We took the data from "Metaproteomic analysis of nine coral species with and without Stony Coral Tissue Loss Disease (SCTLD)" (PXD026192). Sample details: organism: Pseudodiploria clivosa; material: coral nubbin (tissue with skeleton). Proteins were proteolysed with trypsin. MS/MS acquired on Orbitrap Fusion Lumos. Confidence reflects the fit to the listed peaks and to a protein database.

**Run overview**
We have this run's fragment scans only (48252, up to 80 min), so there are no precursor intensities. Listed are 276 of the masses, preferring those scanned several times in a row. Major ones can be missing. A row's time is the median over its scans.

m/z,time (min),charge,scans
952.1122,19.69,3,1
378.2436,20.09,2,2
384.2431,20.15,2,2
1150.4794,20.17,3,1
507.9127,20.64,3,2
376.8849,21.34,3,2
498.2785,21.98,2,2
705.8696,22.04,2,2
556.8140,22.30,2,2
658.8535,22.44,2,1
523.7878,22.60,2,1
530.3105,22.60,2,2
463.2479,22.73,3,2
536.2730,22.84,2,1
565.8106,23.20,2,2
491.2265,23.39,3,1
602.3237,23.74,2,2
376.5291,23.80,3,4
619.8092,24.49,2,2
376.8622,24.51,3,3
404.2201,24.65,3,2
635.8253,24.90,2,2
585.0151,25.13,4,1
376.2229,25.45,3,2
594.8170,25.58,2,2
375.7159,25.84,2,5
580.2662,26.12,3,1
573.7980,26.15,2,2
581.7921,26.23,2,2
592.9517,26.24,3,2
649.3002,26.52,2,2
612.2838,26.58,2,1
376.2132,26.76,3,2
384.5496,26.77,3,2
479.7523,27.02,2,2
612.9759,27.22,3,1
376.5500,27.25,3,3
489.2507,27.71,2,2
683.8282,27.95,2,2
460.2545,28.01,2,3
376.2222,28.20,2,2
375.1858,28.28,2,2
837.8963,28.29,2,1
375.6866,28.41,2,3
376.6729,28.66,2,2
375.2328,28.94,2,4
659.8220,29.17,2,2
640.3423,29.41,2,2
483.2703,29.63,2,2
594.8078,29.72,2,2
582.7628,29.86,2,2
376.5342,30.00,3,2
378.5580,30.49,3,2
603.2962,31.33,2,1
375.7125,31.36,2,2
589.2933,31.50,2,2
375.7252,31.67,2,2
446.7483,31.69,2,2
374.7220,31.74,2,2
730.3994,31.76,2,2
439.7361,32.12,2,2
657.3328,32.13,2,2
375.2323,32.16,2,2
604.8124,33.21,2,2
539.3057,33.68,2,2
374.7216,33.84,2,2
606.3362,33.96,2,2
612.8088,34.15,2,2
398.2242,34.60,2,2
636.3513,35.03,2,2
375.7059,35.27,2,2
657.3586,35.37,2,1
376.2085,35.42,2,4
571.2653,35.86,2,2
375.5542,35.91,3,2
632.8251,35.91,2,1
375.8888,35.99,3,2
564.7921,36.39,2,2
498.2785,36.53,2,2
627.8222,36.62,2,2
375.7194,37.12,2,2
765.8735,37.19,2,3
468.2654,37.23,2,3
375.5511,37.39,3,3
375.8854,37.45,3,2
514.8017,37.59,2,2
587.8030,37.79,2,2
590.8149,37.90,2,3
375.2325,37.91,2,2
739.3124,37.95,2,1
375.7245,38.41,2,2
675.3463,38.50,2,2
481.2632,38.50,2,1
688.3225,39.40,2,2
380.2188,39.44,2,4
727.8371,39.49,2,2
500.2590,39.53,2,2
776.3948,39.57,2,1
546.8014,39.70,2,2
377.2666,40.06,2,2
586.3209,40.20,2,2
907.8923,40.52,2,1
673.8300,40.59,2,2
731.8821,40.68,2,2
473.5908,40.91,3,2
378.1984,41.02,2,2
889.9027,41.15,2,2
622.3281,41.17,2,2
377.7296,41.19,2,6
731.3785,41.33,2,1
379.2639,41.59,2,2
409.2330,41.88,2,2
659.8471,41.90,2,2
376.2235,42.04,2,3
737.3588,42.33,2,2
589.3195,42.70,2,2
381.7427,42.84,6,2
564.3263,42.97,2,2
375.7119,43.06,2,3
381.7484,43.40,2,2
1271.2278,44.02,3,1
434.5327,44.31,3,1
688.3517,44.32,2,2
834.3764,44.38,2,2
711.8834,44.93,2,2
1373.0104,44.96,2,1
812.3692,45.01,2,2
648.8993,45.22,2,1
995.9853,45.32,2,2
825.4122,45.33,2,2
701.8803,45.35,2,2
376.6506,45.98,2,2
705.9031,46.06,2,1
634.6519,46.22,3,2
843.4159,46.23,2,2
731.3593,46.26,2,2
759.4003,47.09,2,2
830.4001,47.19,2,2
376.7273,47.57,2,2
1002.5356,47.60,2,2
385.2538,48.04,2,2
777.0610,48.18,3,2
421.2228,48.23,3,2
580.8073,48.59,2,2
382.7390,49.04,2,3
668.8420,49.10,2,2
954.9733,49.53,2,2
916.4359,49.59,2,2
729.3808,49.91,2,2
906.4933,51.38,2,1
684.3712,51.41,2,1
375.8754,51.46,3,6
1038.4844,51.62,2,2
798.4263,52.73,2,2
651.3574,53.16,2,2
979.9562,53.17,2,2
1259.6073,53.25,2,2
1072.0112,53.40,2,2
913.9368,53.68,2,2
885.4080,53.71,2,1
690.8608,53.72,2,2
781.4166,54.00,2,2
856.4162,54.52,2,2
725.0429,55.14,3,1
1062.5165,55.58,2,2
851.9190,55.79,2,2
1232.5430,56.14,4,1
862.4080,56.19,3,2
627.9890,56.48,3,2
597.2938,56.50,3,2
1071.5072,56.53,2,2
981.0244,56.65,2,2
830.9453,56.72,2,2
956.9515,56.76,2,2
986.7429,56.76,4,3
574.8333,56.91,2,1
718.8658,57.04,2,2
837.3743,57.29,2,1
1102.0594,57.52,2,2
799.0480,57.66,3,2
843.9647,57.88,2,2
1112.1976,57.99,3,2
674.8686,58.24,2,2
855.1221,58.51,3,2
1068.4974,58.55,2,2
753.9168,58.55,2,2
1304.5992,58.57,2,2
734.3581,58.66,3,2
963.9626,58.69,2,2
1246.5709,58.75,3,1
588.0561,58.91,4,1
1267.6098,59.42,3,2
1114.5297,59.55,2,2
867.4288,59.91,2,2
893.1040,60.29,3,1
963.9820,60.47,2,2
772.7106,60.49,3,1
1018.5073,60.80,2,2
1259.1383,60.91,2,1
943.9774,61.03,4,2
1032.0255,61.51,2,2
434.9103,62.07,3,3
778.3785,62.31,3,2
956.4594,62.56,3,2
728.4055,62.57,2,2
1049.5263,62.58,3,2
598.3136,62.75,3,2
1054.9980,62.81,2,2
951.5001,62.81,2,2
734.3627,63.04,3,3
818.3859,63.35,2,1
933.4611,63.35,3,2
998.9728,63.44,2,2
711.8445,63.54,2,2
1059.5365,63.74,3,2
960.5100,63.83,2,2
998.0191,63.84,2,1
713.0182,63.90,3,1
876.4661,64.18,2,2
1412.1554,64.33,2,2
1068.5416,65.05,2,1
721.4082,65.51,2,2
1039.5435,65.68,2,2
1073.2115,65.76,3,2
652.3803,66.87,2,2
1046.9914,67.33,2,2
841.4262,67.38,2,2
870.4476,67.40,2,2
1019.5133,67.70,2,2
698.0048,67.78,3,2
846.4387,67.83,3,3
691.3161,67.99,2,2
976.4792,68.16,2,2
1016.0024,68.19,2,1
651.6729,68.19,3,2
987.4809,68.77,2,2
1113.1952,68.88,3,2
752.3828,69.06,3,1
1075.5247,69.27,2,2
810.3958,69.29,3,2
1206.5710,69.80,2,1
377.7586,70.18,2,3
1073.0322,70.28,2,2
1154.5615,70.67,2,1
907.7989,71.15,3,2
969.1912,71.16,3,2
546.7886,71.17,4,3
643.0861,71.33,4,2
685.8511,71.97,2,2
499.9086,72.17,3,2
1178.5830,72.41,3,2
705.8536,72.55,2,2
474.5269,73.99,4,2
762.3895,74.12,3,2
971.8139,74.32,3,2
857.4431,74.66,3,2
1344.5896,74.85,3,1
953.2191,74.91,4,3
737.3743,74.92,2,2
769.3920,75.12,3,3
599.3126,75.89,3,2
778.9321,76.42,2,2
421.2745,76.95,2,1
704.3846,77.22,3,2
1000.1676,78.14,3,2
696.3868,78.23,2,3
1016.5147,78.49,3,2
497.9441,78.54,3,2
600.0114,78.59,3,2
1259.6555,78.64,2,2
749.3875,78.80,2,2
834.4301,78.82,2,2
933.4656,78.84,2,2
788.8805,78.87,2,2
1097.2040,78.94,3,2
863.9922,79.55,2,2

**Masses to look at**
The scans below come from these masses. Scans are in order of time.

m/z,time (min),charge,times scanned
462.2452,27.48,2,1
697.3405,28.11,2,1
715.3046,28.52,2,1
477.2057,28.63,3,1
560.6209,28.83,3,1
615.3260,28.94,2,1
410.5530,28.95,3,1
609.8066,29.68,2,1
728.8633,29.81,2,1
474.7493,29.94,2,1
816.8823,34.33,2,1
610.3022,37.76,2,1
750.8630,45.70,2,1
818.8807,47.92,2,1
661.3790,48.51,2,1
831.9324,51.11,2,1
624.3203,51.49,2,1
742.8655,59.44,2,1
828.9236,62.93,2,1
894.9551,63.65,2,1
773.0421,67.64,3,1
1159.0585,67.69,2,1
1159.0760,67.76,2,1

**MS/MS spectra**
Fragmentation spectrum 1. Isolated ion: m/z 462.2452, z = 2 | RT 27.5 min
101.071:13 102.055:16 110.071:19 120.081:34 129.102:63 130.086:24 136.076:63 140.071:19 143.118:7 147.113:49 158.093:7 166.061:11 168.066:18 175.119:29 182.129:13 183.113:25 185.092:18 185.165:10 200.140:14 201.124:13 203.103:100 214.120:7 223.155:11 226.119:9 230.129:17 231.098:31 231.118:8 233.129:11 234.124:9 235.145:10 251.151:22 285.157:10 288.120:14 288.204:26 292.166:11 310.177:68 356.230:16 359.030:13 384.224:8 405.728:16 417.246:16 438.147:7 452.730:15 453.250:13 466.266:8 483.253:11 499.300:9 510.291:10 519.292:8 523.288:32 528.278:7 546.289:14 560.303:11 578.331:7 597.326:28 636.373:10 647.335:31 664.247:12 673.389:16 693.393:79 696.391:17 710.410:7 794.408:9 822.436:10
Explained peaks: 147.113 is y1 +K; 310.177 is y2 +Y; 466.266 is y4 +GV; 523.288 is y5 +G; 636.373 is y6 +L; 693.393 is y7 +G; 822.436 is y8 +E; 231.098 is b2 +TE; 288.120 is b3 +G; 129.102 is y1-H2O; 130.086 is y1-NH3; 292.166 is y2-H2O; 203.103 is a2; 214.120 is int GGV; 285.157 is int GLGG; 102.055 is imm. E; 136.076 is imm. Y
Assignment: TEGLGGVYK
Probability: 99%
Close rivals: nothing close

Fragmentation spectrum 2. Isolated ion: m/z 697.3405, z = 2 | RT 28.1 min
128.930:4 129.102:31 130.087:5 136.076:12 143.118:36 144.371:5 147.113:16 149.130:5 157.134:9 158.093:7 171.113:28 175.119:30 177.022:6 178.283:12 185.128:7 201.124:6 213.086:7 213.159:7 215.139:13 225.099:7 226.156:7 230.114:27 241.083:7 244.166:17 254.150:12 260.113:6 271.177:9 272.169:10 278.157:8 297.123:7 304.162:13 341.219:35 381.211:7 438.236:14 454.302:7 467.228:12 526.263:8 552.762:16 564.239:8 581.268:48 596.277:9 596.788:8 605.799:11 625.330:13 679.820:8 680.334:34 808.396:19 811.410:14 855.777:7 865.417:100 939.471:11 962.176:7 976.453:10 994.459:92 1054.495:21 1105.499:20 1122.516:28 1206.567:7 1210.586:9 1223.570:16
Explained peaks: none made
Assignment: not identified

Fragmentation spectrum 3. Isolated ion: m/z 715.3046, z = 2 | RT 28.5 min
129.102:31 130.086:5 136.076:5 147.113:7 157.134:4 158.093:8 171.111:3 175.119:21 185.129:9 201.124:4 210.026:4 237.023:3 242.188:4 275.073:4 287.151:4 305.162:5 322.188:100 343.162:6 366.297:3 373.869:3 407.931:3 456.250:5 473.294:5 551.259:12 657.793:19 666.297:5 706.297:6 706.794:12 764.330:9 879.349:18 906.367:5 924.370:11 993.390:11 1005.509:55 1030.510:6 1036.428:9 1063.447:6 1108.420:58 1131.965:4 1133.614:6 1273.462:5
Explained peaks: 175.119 is y1 +R; 322.188 is y2 +F; 551.259 is y4 +ND; 924.370 is y7 +EED; 657.793 is y10^2 +SFR; 764.330 is b6; 879.349 is b7 +D; 993.390 is b8 +N; 1108.420 is b9 +D; 158.093 is y1-NH3; 305.162 is y2-NH3; 906.367 is y7-H2O; 1063.447 is y8-NH3; 706.297 is precursor-H2O^2; 706.794 is precursor-NH3^2
Assignment: DSFREEDNDFR
Probability: 99%
Close rivals: nothing close

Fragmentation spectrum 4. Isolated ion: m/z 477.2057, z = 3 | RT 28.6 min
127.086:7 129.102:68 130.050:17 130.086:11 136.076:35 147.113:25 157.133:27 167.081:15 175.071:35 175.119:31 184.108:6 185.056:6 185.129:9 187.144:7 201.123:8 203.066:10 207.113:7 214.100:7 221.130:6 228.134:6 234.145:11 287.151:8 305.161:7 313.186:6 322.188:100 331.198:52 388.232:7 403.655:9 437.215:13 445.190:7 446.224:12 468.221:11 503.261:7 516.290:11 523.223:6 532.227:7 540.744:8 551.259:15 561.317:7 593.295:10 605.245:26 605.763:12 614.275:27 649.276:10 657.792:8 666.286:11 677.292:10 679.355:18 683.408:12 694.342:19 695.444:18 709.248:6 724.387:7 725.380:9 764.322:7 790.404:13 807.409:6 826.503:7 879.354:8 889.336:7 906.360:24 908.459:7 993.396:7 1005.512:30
Same neutral mass as scan 3, in a different charge state and at about the same time. The peaks in common include that scan's b6, b7, b8, y1, y2, y4 and y10^2.
Explained peaks: 175.119 is y1 +R; 322.188 is y2 +F; 437.215 is y3 +D; 551.259 is y4 +N; 666.286 is y5 +D; 540.744 is y8^2 +REE; 614.275 is y9^2 +F; 657.792 is y10^2 +S; 203.066 is b2 +DS; 764.322 is b6; 879.354 is b7 +D; 993.396 is b8 +N; 305.161 is y2-NH3; 906.360 is y7-H2O; 532.227 is y8-NH3^2; 605.763 is y9-NH3^2; 649.276 is y10-NH3^2; 185.056 is b2-H2O; 175.071 is a2
Assignment: DSFREEDNDFR
Probability: 99%
Close rivals: nothing close

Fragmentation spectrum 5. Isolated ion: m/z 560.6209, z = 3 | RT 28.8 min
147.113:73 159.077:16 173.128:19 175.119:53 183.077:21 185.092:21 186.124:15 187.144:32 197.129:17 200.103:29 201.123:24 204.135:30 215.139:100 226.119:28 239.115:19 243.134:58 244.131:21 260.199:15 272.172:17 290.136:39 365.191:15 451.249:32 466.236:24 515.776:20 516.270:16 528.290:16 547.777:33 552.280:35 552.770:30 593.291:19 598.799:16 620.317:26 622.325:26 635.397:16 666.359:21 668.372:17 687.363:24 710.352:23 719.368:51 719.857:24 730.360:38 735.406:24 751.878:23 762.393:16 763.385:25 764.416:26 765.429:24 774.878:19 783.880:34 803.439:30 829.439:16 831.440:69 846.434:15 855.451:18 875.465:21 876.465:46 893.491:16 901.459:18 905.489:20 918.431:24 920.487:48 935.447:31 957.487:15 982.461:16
Explained peaks: 147.113 is y1 +K; 260.199 is y2 +L; 593.291 is y5 +ADM(ox); 730.360 is y6 +H; 829.439 is y7 +V; 957.487 is y8 +Q; 547.777 is y9^2 +H; 719.368 is y12^2 +ELT; 783.880 is y13^2 +E; 243.134 is b2 +IE; 666.359 is y6-CH4SO; 765.429 is y7-CH4SO; 893.491 is y8-CH4SO; 515.776 is y9-CH4SO^2; 687.363 is y12-CH4SO^2; 710.352 is y12-H2O^2; 774.878 is y13-H2O^2; 215.139 is a2
Assignment: IEELTHQVHADM(ox)LK
Probability: 99%
Close rivals: nothing close

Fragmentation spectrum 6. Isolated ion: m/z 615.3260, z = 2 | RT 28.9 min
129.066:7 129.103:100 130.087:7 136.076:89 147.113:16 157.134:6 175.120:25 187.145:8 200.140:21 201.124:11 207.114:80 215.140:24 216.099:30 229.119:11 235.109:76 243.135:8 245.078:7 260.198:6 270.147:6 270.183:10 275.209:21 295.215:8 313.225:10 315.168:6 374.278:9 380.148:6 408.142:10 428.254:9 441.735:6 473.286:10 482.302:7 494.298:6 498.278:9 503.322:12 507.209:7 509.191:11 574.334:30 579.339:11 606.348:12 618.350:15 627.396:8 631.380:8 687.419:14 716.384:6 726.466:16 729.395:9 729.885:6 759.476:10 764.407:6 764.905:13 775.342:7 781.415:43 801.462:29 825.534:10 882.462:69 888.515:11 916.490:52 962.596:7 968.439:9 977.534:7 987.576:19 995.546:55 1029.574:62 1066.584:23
Explained peaks: 147.113 is y1 +K; 275.209 is y2 +K; 374.278 is y3 +V; 503.322 is y4 +E; 618.350 is y5 +N(deam); 781.415 is y6 +Y; 882.462 is y7 +T; 441.735 is y7^2; 995.546 is y8 +L; 498.278 is y8^2; 1066.584 is y9 +A; 235.109 is b2 +YA; 129.103 is y1-H2O; 130.087 is y1-NH3; 977.534 is y8-H2O; 207.114 is a2; 187.145 is int LT-CO; 201.124 is int EV-CO; 215.140 is int LT; 229.119 is int EV; 245.078 is int N(deam)E; 380.148 is int TYN(deam); 408.142 is int YN(deam)E; 507.209 is int YN(deam)EV; 509.191 is int TYN(deam)E; 136.076 is imm. Y
Assignment: YALTYN(deam)EVKK
Probability: 99%
Close rivals: nothing close

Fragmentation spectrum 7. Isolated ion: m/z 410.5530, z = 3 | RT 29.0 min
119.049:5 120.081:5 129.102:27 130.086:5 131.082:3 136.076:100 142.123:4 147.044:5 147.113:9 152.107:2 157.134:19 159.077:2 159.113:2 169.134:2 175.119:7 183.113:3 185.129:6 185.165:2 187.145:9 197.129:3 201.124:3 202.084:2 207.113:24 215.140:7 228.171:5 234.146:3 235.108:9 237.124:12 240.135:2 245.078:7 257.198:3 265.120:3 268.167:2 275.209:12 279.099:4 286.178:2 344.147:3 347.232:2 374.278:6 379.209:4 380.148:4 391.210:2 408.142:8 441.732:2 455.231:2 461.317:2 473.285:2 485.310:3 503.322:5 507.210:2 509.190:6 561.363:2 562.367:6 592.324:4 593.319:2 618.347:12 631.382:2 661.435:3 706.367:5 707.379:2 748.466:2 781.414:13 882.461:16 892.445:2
Same neutral mass as scan 6, in a different charge state and at about the same time. The peaks in common include scan 6's y1, y2, y3, y4, y5, y6, y7 and y7^2.
Explained peaks: 147.113 is y1 +K; 275.209 is y2 +K; 374.278 is y3 +V; 503.322 is y4 +E; 618.347 is y5 +N(deam); 781.414 is y6 +Y; 391.210 is y6^2; 882.461 is y7 +T; 441.732 is y7^2; 235.108 is b2 +YA; 129.102 is y1-H2O; 130.086 is y1-NH3; 257.198 is y2-H2O; 485.310 is y4-H2O; 207.113 is a2; 157.134 is int AL-CO; 185.129 is int AL; 187.145 is int LT-CO; 197.129 is int LT-H2O; 215.140 is int LT; 228.171 is int VK; 237.124 is int TY-CO; 245.078 is int N(deam)E; 265.120 is int TY; 268.167 is int ALT-H2O; 279.099 is int YN(deam); 286.178 is int ALT; 344.147 is int N(deam)EV; 380.148 is int TYN(deam); 408.142 is int YN(deam)E; 507.210 is int YN(deam)EV; 509.190 is int TYN(deam)E; 136.076 is imm. Y
Assignment: YALTYN(deam)EVKK
Probability: 99%
Close rivals: nothing close

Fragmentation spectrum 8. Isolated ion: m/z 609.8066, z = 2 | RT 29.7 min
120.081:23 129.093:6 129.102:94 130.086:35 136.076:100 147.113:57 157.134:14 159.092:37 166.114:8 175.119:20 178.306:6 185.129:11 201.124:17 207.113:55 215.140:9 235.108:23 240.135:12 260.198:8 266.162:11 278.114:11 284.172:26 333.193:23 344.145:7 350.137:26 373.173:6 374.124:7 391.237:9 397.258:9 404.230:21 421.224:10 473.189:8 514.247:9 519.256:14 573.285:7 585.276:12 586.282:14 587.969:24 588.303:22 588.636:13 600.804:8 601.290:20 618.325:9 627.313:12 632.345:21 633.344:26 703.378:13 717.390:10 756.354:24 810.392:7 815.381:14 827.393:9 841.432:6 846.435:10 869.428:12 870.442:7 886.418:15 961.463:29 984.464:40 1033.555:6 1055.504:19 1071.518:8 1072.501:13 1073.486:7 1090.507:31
Explained peaks: 147.113 is y1 +K; 333.193 is y2 +W; 404.230 is y3 +A; 519.256 is y4 +D; 618.325 is y5 +V; 717.390 is y6 +V; 846.435 is y7 +E; 961.463 is y8 +D; 1090.507 is y9 +E; 373.173 is b3 +KED; 601.290 is b5 +EV; 815.381 is b7 +VD; 886.418 is b8 +A; 1072.501 is b9 +W; 129.102 is y1-H2O; 130.086 is y1-NH3; 1073.486 is y9-NH3; 240.135 is b2-H2O; 573.285 is a5; 600.804 is precursor-H2O^2; 344.145 is int DEV; 473.189 is int EDEV; 159.092 is imm. W
Assignment: KEDEVVDAWK
Probability: 99%
Close rivals: nothing close

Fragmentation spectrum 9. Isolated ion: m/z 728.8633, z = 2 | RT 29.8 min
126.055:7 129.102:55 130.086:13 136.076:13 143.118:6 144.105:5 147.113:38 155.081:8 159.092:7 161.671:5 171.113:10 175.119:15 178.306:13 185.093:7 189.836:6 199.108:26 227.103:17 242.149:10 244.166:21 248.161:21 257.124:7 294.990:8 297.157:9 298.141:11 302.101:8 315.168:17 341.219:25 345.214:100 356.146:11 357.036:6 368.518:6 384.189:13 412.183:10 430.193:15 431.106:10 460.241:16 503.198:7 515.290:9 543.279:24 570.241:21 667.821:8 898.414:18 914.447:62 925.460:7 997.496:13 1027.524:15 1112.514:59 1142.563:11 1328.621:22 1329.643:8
Explained peaks: 147.113 is y1 +K; 248.161 is y2 +T; 345.214 is y3 +P; 460.241 is y4 +D; 914.447 is y8; 1027.524 is y9 +L; 1328.621 is y12 +GDE; 430.193 is b4; 543.279 is b5 +L; 898.414 is b8 +PEE; 997.496 is b9 +V; 1112.514 is b10 +D; 129.102 is y1-H2O; 130.086 is y1-NH3; 412.183 is b4-H2O; 171.113 is int PT-CO; 199.108 is int PT; 227.103 is int PE; 302.101 is int GDE; 356.146 is int PEE; 570.241 is int PEEVD
Assignment: KGDELPEEVDPTK
Probability: 85%
Close rivals: KGEDLPEEVDPTK (10%)
Two adjacent residues could be the other way round.

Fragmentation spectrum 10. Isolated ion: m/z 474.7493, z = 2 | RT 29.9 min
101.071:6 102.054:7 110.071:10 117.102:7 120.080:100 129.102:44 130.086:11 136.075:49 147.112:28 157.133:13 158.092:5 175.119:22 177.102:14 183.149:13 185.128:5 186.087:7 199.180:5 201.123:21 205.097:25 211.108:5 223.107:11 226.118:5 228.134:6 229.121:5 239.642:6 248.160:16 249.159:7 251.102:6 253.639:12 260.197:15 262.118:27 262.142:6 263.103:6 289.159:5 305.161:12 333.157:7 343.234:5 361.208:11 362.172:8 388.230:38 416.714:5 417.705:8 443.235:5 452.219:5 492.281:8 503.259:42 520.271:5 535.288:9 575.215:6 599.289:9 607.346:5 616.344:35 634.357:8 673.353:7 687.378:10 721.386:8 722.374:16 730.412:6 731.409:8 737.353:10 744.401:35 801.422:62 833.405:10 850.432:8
Explained peaks: 175.119 is y1 +R; 388.230 is y4 +AAA; 503.259 is y5 +D; 616.344 is y6 +L; 687.378 is y7 +A; 744.401 is y8 +G; 801.422 is y9 +G; 205.097 is b2 +FG; 262.118 is b3 +G; 333.157 is b4 +A; 158.092 is y1-NH3; 177.102 is a2; 305.161 is a4; 157.133 is int AL-CO; 185.128 is int AL; 186.087 is int GGA; 120.080 is imm. F
Assignment: FGGALDAAAR
Probability: 99%
Close rivals: nothing close

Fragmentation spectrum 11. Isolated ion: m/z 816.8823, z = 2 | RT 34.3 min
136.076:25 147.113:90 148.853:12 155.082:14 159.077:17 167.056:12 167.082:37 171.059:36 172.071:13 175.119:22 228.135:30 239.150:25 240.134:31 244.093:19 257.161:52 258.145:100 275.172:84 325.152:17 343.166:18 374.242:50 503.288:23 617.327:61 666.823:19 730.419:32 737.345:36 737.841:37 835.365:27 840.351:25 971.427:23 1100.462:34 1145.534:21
Explained peaks: none made
Assignment: no confident match

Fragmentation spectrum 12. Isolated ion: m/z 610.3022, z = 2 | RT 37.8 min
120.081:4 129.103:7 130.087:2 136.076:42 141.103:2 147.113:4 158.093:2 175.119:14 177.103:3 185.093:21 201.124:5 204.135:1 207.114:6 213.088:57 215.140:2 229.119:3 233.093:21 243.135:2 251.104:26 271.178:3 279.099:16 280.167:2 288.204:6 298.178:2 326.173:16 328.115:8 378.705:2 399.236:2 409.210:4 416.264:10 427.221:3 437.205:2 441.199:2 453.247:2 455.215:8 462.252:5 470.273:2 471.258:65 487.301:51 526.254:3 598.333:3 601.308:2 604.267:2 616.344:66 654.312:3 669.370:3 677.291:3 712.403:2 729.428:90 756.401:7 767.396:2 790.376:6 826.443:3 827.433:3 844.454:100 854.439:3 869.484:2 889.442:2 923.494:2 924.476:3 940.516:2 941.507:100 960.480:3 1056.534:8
Explained peaks: 175.119 is y1 +R; 288.204 is y2 +I; 416.264 is y3 +Q; 487.301 is y4 +A; 616.344 is y5 +E; 729.428 is y6 +L; 844.454 is y7 +D; 941.507 is y8 +P; 471.258 is y8^2; 1056.534 is y9 +D; 279.099 is b2 +YD; 604.267 is b5 +PDL; 158.093 is y1-NH3; 271.178 is y2-NH3; 399.236 is y3-NH3; 470.273 is y4-NH3; 598.333 is y5-H2O; 712.403 is y6-NH3; 826.443 is y7-H2O; 827.433 is y7-NH3; 923.494 is y8-H2O; 924.476 is y8-NH3; 462.252 is y8-H2O^2; 251.104 is a2; 185.093 is int DP-CO; 201.124 is int DL-CO; 213.088 is int DP; 215.140 is int LE-CO; 229.119 is int DL; 243.135 is int LE; 326.173 is int PDL; 328.115 is int DPD; 441.199 is int DPDL; 455.215 is int PDLE; 526.254 is int PDLEA; 654.312 is int PDLEAQ; 136.076 is imm. Y
Assignment: YDPDLEAQIR
Probability: 99%
Close rivals: nothing close

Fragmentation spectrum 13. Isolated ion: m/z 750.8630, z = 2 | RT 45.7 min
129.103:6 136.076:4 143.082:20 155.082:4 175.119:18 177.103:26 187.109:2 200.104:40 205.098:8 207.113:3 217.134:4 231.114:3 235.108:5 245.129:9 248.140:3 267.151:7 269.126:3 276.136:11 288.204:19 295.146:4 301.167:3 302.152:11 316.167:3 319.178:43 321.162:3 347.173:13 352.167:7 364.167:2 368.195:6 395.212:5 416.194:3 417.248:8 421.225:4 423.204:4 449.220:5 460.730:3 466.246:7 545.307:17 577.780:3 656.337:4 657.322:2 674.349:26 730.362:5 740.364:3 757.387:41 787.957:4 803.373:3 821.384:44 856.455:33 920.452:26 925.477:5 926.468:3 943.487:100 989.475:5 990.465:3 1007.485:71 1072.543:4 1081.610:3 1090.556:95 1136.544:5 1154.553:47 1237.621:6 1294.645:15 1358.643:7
Explained peaks: 175.119 is y1 +R; 288.204 is y2 +I; 417.248 is y3 +E; 545.307 is y4 +Q; 674.349 is y5 +E; 821.384 is y6 +M(ox); 920.452 is y7 +V; 460.730 is y7^2; 1007.485 is y8 +S; 1154.553 is y9 +F; 577.780 is y9^2; 1358.643 is y11 +GF; 143.082 is b2 +AA; 200.104 is b3 +G; 347.173 is b4 +F; 656.337 is y5-H2O; 657.322 is y5-NH3; 757.387 is y6-CH4SO; 803.373 is y6-H2O; 856.455 is y7-CH4SO; 943.487 is y8-CH4SO; 989.475 is y8-H2O; 990.465 is y8-NH3; 1090.556 is y9-CH4SO; 1136.544 is y9-H2O; 1237.621 is y10-CH4SO; 1294.645 is y11-CH4SO; 319.178 is a4; 177.103 is int GF-CO; 187.109 is int SV; 205.098 is int GF; 207.113 is int FS-CO; 235.108 is int FS; 267.151 is int FF-CO; 276.136 is int AGF; 295.146 is int FF; 352.167 is int GFF; 423.204 is int AGFF
Assignment: AAGFFSVM(ox)EQEIR
Probability: 99%
Close rivals: nothing close

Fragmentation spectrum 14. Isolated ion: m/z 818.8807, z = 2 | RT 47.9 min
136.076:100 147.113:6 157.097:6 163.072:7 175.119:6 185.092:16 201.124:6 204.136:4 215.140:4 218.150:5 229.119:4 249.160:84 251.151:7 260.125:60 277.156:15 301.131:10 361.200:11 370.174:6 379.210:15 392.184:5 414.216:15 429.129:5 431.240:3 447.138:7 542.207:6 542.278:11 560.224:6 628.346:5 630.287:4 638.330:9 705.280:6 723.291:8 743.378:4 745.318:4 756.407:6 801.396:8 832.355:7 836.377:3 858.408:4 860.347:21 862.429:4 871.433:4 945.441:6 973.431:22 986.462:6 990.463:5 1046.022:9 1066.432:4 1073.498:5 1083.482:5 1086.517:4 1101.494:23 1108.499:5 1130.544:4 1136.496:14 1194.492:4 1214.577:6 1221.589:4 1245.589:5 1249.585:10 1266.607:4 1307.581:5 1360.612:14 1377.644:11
Explained peaks: 163.072 is y2 +SG; 260.125 is y3 +P; 638.330 is y6 +HLQ; 801.396 is y7 +Y; 1130.544 is y10 +DTI; 1245.589 is y11 +D; 1360.612 is y12 +D; 277.156 is b2 +YL; 392.184 is b3 +D; 723.291 is b6 +DDT; 836.377 is b7 +I; 1136.496 is b9 +YH; 1249.585 is b10 +L; 1377.644 is b11 +Q; 370.174 is y4-H2O; 705.280 is b6-H2O; 249.160 is a2; 1108.499 is a9; 1221.589 is a10; 157.097 is int PS-CO; 185.092 is int PS; 201.124 is int LD-CO; 215.140 is int TI; 229.119 is int LD; 251.151 is int HL; 301.131 is int YH; 379.210 is int HLQ; 414.216 is int IYH; 447.138 is int DDDT; 542.278 is int YHLQ; 136.076 is imm. Y
Assignment: YLDDDTIYHLQPSG
Probability: 99%
Close rivals: nothing close

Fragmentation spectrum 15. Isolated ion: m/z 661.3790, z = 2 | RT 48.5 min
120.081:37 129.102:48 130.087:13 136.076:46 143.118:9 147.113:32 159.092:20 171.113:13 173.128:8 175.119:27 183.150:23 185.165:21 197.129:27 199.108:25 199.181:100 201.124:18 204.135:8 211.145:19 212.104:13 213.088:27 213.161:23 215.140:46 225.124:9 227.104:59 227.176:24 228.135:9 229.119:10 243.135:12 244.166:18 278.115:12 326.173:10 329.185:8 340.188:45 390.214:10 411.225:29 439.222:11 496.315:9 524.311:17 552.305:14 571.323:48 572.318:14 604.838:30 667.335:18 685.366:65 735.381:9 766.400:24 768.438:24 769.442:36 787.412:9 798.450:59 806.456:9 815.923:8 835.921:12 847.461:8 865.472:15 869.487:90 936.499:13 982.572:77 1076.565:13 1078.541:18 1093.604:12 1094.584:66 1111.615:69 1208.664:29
Explained peaks: none made
Assignment: no peptide assigned

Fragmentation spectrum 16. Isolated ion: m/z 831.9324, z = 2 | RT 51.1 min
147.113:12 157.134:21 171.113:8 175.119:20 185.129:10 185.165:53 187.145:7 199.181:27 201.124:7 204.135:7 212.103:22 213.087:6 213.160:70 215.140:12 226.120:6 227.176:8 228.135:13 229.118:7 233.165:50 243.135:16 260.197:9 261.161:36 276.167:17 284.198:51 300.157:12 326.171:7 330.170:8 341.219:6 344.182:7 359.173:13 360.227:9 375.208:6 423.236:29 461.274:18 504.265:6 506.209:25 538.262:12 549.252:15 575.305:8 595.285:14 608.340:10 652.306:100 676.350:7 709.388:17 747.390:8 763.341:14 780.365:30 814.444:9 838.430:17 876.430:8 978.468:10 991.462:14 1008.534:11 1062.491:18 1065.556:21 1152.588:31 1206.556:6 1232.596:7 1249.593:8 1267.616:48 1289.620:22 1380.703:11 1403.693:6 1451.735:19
Explained peaks: none made
Assignment: unassigned

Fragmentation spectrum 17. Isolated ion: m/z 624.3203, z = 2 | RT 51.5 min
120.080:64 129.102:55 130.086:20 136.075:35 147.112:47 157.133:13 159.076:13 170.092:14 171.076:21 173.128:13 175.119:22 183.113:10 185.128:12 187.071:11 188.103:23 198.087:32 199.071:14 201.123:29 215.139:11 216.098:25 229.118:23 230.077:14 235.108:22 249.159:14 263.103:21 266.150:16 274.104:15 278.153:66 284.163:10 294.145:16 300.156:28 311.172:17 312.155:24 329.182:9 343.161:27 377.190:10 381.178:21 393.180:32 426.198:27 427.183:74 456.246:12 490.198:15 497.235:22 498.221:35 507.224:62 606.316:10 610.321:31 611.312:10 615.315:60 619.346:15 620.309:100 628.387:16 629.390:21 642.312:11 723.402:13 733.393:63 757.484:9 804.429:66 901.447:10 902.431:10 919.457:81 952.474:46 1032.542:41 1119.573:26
Explained peaks: 147.112 is y1 +K; 278.153 is y2 +M; 393.180 is y3 +D; 507.224 is y4 +N; 620.309 is y5 +L; 733.393 is y6 +L; 804.429 is y7 +A; 919.457 is y8 +D; 1032.542 is y9 +L; 1119.573 is y10 +S; 216.098 is b2 +QS; 329.182 is b3 +L; 129.102 is y1-H2O; 130.086 is y1-NH3; 490.198 is y4-NH3; 901.447 is y8-H2O; 902.431 is y8-NH3; 198.087 is b2-H2O; 199.071 is b2-NH3; 311.172 is b3-H2O; 312.155 is b3-NH3; 426.198 is b4-H2O; 427.183 is b4-NH3; 497.235 is b5-H2O; 498.221 is b5-NH3; 610.321 is b6-H2O; 723.402 is b7-H2O; 952.474 is b9-H2O; 188.103 is a2; 615.315 is precursor-H2O^2; 157.133 is int AL-CO; 159.076 is int DA-CO; 173.128 is int SL-CO; 183.113 is int SL-H2O; 185.128 is int AL; 187.071 is int DA; 201.123 is int SL; 229.118 is int LD; 230.077 is int ND; 300.156 is int LDA; 343.161 is int LND; 456.246 is int LLND
Assignment: QSLDALLNDMK
Probability: 99%
Close rivals: nothing close

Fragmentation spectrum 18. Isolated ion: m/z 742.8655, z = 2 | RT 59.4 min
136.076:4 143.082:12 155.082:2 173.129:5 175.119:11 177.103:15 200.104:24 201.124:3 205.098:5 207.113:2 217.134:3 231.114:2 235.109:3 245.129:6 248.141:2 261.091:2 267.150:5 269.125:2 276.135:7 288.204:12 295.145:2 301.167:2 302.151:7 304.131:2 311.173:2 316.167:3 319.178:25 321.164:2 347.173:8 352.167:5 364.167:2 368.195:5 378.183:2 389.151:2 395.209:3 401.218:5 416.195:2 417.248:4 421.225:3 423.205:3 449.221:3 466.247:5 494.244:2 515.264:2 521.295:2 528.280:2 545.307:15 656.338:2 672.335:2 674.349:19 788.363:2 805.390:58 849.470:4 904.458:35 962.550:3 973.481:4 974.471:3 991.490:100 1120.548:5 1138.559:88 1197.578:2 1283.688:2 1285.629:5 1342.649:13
Against scan 13, the neutral mass is about 16.00 Da lighter. The peaks in common include that scan's b2, b3, b4, y1, y2, y3, y4 and y5. Shifted by that mass: that scan's y6 to 805.390, y7 to 904.458, y8 to 991.490, y9 to 1138.559, y11 to 1342.649.
Explained peaks: 175.119 is y1 +R; 288.204 is y2 +I; 417.248 is y3 +E; 545.307 is y4 +Q; 674.349 is y5 +E; 805.390 is y6 +M; 904.458 is y7 +V; 991.490 is y8 +S; 1138.559 is y9 +F; 1285.629 is y10 +F; 1342.649 is y11 +G; 143.082 is b2 +AA; 200.104 is b3 +G; 347.173 is b4 +F; 494.244 is b5 +F; 528.280 is y4-NH3; 656.338 is y5-H2O; 788.363 is y6-NH3; 973.481 is y8-H2O; 974.471 is y8-NH3; 1120.548 is y9-H2O; 319.178 is a4; 466.247 is a5; 177.103 is int GF-CO; 205.098 is int GF; 207.113 is int FS-CO; 235.109 is int FS; 261.091 is int ME; 267.150 is int FF-CO; 276.135 is int AGF; 295.145 is int FF; 352.167 is int GFF; 389.151 is int MEQ; 423.205 is int AGFF
Assignment: AAGFFSVMEQEIR
Probability: 99%
Close rivals: nothing close

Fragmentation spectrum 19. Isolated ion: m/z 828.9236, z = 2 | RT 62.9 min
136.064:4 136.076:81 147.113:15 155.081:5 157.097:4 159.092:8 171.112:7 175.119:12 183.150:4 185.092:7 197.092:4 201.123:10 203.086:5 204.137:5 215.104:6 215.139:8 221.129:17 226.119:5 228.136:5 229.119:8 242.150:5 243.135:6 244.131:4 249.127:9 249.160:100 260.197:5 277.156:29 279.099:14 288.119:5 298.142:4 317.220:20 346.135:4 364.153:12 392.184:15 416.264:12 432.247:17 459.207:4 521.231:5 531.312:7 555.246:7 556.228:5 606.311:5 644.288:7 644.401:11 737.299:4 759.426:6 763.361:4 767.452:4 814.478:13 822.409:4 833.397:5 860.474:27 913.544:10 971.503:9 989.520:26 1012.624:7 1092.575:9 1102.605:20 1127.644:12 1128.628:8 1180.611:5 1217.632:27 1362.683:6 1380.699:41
Explained peaks: 147.113 is y1 +K; 260.197 is y2 +L; 317.220 is y3 +G; 432.247 is y4 +D; 531.312 is y5 +V; 644.401 is y6 +L; 759.426 is y7 +D; 860.474 is y8 +T; 989.520 is y9 +E; 1102.605 is y10 +L; 1217.632 is y11 +N(deam); 1380.699 is y12 +Y; 277.156 is b2 +YI; 555.246 is b4 +YN(deam); 971.503 is y9-H2O; 1362.683 is y12-H2O; 249.160 is a2; 171.112 is int GL; 201.123 is int N(deam)L-CO; 215.104 is int VD; 215.139 is int LE-CO; 229.119 is int N(deam)L; 243.135 is int LE; 279.099 is int YN(deam); 392.184 is int IYN(deam); 459.207 is int N(deam)LET; 136.076 is imm. Y
Assignment: YIYN(deam)LETDLVDGLK
Probability: 99%
Close rivals: nothing close

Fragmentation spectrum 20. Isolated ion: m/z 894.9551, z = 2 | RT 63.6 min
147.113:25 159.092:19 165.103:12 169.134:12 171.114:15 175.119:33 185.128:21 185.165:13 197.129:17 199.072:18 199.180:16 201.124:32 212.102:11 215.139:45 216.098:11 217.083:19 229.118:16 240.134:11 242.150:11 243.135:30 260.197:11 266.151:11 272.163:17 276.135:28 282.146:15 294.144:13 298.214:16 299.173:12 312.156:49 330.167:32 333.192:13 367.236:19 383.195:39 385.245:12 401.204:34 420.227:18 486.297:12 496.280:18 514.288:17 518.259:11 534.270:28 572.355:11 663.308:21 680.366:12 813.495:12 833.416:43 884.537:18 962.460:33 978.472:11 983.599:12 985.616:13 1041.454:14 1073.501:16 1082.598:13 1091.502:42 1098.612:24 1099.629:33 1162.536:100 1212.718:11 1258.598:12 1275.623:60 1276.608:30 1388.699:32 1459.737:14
Explained peaks: none made
Assignment: not identified

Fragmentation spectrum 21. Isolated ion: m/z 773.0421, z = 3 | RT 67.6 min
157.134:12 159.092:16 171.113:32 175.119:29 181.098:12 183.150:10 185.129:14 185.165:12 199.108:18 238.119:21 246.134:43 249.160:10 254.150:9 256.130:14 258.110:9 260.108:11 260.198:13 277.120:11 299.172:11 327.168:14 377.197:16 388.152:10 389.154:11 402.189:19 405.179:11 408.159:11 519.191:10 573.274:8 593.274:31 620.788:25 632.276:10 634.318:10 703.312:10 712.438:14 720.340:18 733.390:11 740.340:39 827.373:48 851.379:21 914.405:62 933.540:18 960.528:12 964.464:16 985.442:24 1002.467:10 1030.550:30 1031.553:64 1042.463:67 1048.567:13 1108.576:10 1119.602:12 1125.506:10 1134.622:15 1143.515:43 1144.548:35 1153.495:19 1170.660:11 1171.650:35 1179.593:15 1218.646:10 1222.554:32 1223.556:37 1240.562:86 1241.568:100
Explained peaks: 175.119 is y1 +R; 593.274 is y5; 740.340 is y6 +F; 827.373 is y7 +S; 914.405 is y8 +S; 985.442 is y9 +A; 1042.463 is y10 +G; 185.129 is b2 +LA; 573.274 is b5 +MQE; 720.340 is b6 +F; 851.379 is b7 +M; 964.464 is b8 +I; 703.312 is b6-NH3; 157.134 is a2; 254.150 is int PVG; 405.179 is int QEF; 408.159 is int EFM
Assignment: LAMQEFMILPVGASSFAEAM(ox)R picked at isotope +2
Probability: 90%
Close rivals: nothing close

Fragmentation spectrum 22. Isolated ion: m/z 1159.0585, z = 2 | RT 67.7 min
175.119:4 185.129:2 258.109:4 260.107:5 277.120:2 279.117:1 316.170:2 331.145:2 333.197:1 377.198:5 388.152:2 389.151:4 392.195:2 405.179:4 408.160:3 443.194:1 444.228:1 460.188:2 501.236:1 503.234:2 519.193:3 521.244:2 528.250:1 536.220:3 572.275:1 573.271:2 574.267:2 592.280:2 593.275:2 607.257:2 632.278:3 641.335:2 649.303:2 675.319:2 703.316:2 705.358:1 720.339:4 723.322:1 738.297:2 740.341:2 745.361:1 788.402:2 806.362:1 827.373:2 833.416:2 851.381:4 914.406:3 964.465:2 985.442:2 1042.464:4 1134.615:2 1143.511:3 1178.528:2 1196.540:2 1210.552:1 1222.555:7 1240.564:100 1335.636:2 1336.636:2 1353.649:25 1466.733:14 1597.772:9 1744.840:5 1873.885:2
Explained peaks: 175.119 is y1 +R; 593.275 is y5; 740.341 is y6 +F; 827.373 is y7 +S; 914.406 is y8 +S; 985.442 is y9 +A; 1042.464 is y10 +G; 185.129 is b2 +LA; 316.170 is b3 +M; 444.228 is b4 +Q; 573.271 is b5 +E; 720.339 is b6 +F; 851.381 is b7 +M; 964.465 is b8 +I; 703.316 is b6-NH3
Assignment: LAMQEFMILPVGASSFAEAM(ox)R picked at isotope +2
Probability: 90%
Close rivals: nothing close

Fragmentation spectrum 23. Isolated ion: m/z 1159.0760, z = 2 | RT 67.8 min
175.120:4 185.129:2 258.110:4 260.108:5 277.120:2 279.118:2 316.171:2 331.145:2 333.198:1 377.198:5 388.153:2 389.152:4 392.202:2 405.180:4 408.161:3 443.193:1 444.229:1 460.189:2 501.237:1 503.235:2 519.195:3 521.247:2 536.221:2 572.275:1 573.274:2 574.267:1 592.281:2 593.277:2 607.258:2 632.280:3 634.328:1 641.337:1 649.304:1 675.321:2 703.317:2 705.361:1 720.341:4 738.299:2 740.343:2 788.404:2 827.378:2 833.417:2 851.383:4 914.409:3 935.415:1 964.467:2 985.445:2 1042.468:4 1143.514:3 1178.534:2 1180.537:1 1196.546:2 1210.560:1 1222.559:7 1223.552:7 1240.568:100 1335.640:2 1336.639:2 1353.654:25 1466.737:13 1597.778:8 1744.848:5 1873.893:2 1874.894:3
Explained peaks: 175.120 is y1 +R; 593.277 is y5; 740.343 is y6 +F; 827.378 is y7 +S; 914.409 is y8 +S; 985.445 is y9 +A; 1042.468 is y10 +G; 185.129 is b2 +LA; 316.171 is b3 +M; 444.229 is b4 +Q; 573.274 is b5 +E; 720.341 is b6 +F; 851.383 is b7 +M; 964.467 is b8 +I; 703.317 is b6-NH3
Assignment: LAMQEFMILPVGASSFAEAM(ox)R picked at isotope +2
Probability: 90%
Close rivals: nothing close

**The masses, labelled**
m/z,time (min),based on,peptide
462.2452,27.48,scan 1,TEGLGGVYK
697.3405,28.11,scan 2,not assigned
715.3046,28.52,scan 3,DSFREEDNDFR
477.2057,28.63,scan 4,DSFREEDNDFR
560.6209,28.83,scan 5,IEELTHQVHADM(ox)LK
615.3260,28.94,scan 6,YALTYN(deam)EVKK
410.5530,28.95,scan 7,YALTYN(deam)EVKK
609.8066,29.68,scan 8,KEDEVVDAWK
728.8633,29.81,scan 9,KGDELPEEVDPTK
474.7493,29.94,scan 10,FGGALDAAAR
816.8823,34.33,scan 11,not assigned
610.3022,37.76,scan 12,YDPDLEAQIR
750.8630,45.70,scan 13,AAGFFSVM(ox)EQEIR
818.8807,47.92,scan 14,YLDDDTIYHLQPSG
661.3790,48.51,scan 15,not assigned
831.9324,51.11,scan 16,not assigned
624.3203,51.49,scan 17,QSLDALLNDMK
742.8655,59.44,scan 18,AAGFFSVMEQEIR
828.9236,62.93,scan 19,YIYN(deam)LETDLVDGLK
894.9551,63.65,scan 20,not assigned
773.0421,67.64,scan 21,LAMQEFMILPVGASSFAEAM(ox)R picked at isotope +2
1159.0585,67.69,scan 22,LAMQEFMILPVGASSFAEAM(ox)R picked at isotope +2
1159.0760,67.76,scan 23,LAMQEFMILPVGASSFAEAM(ox)R picked at isotope +2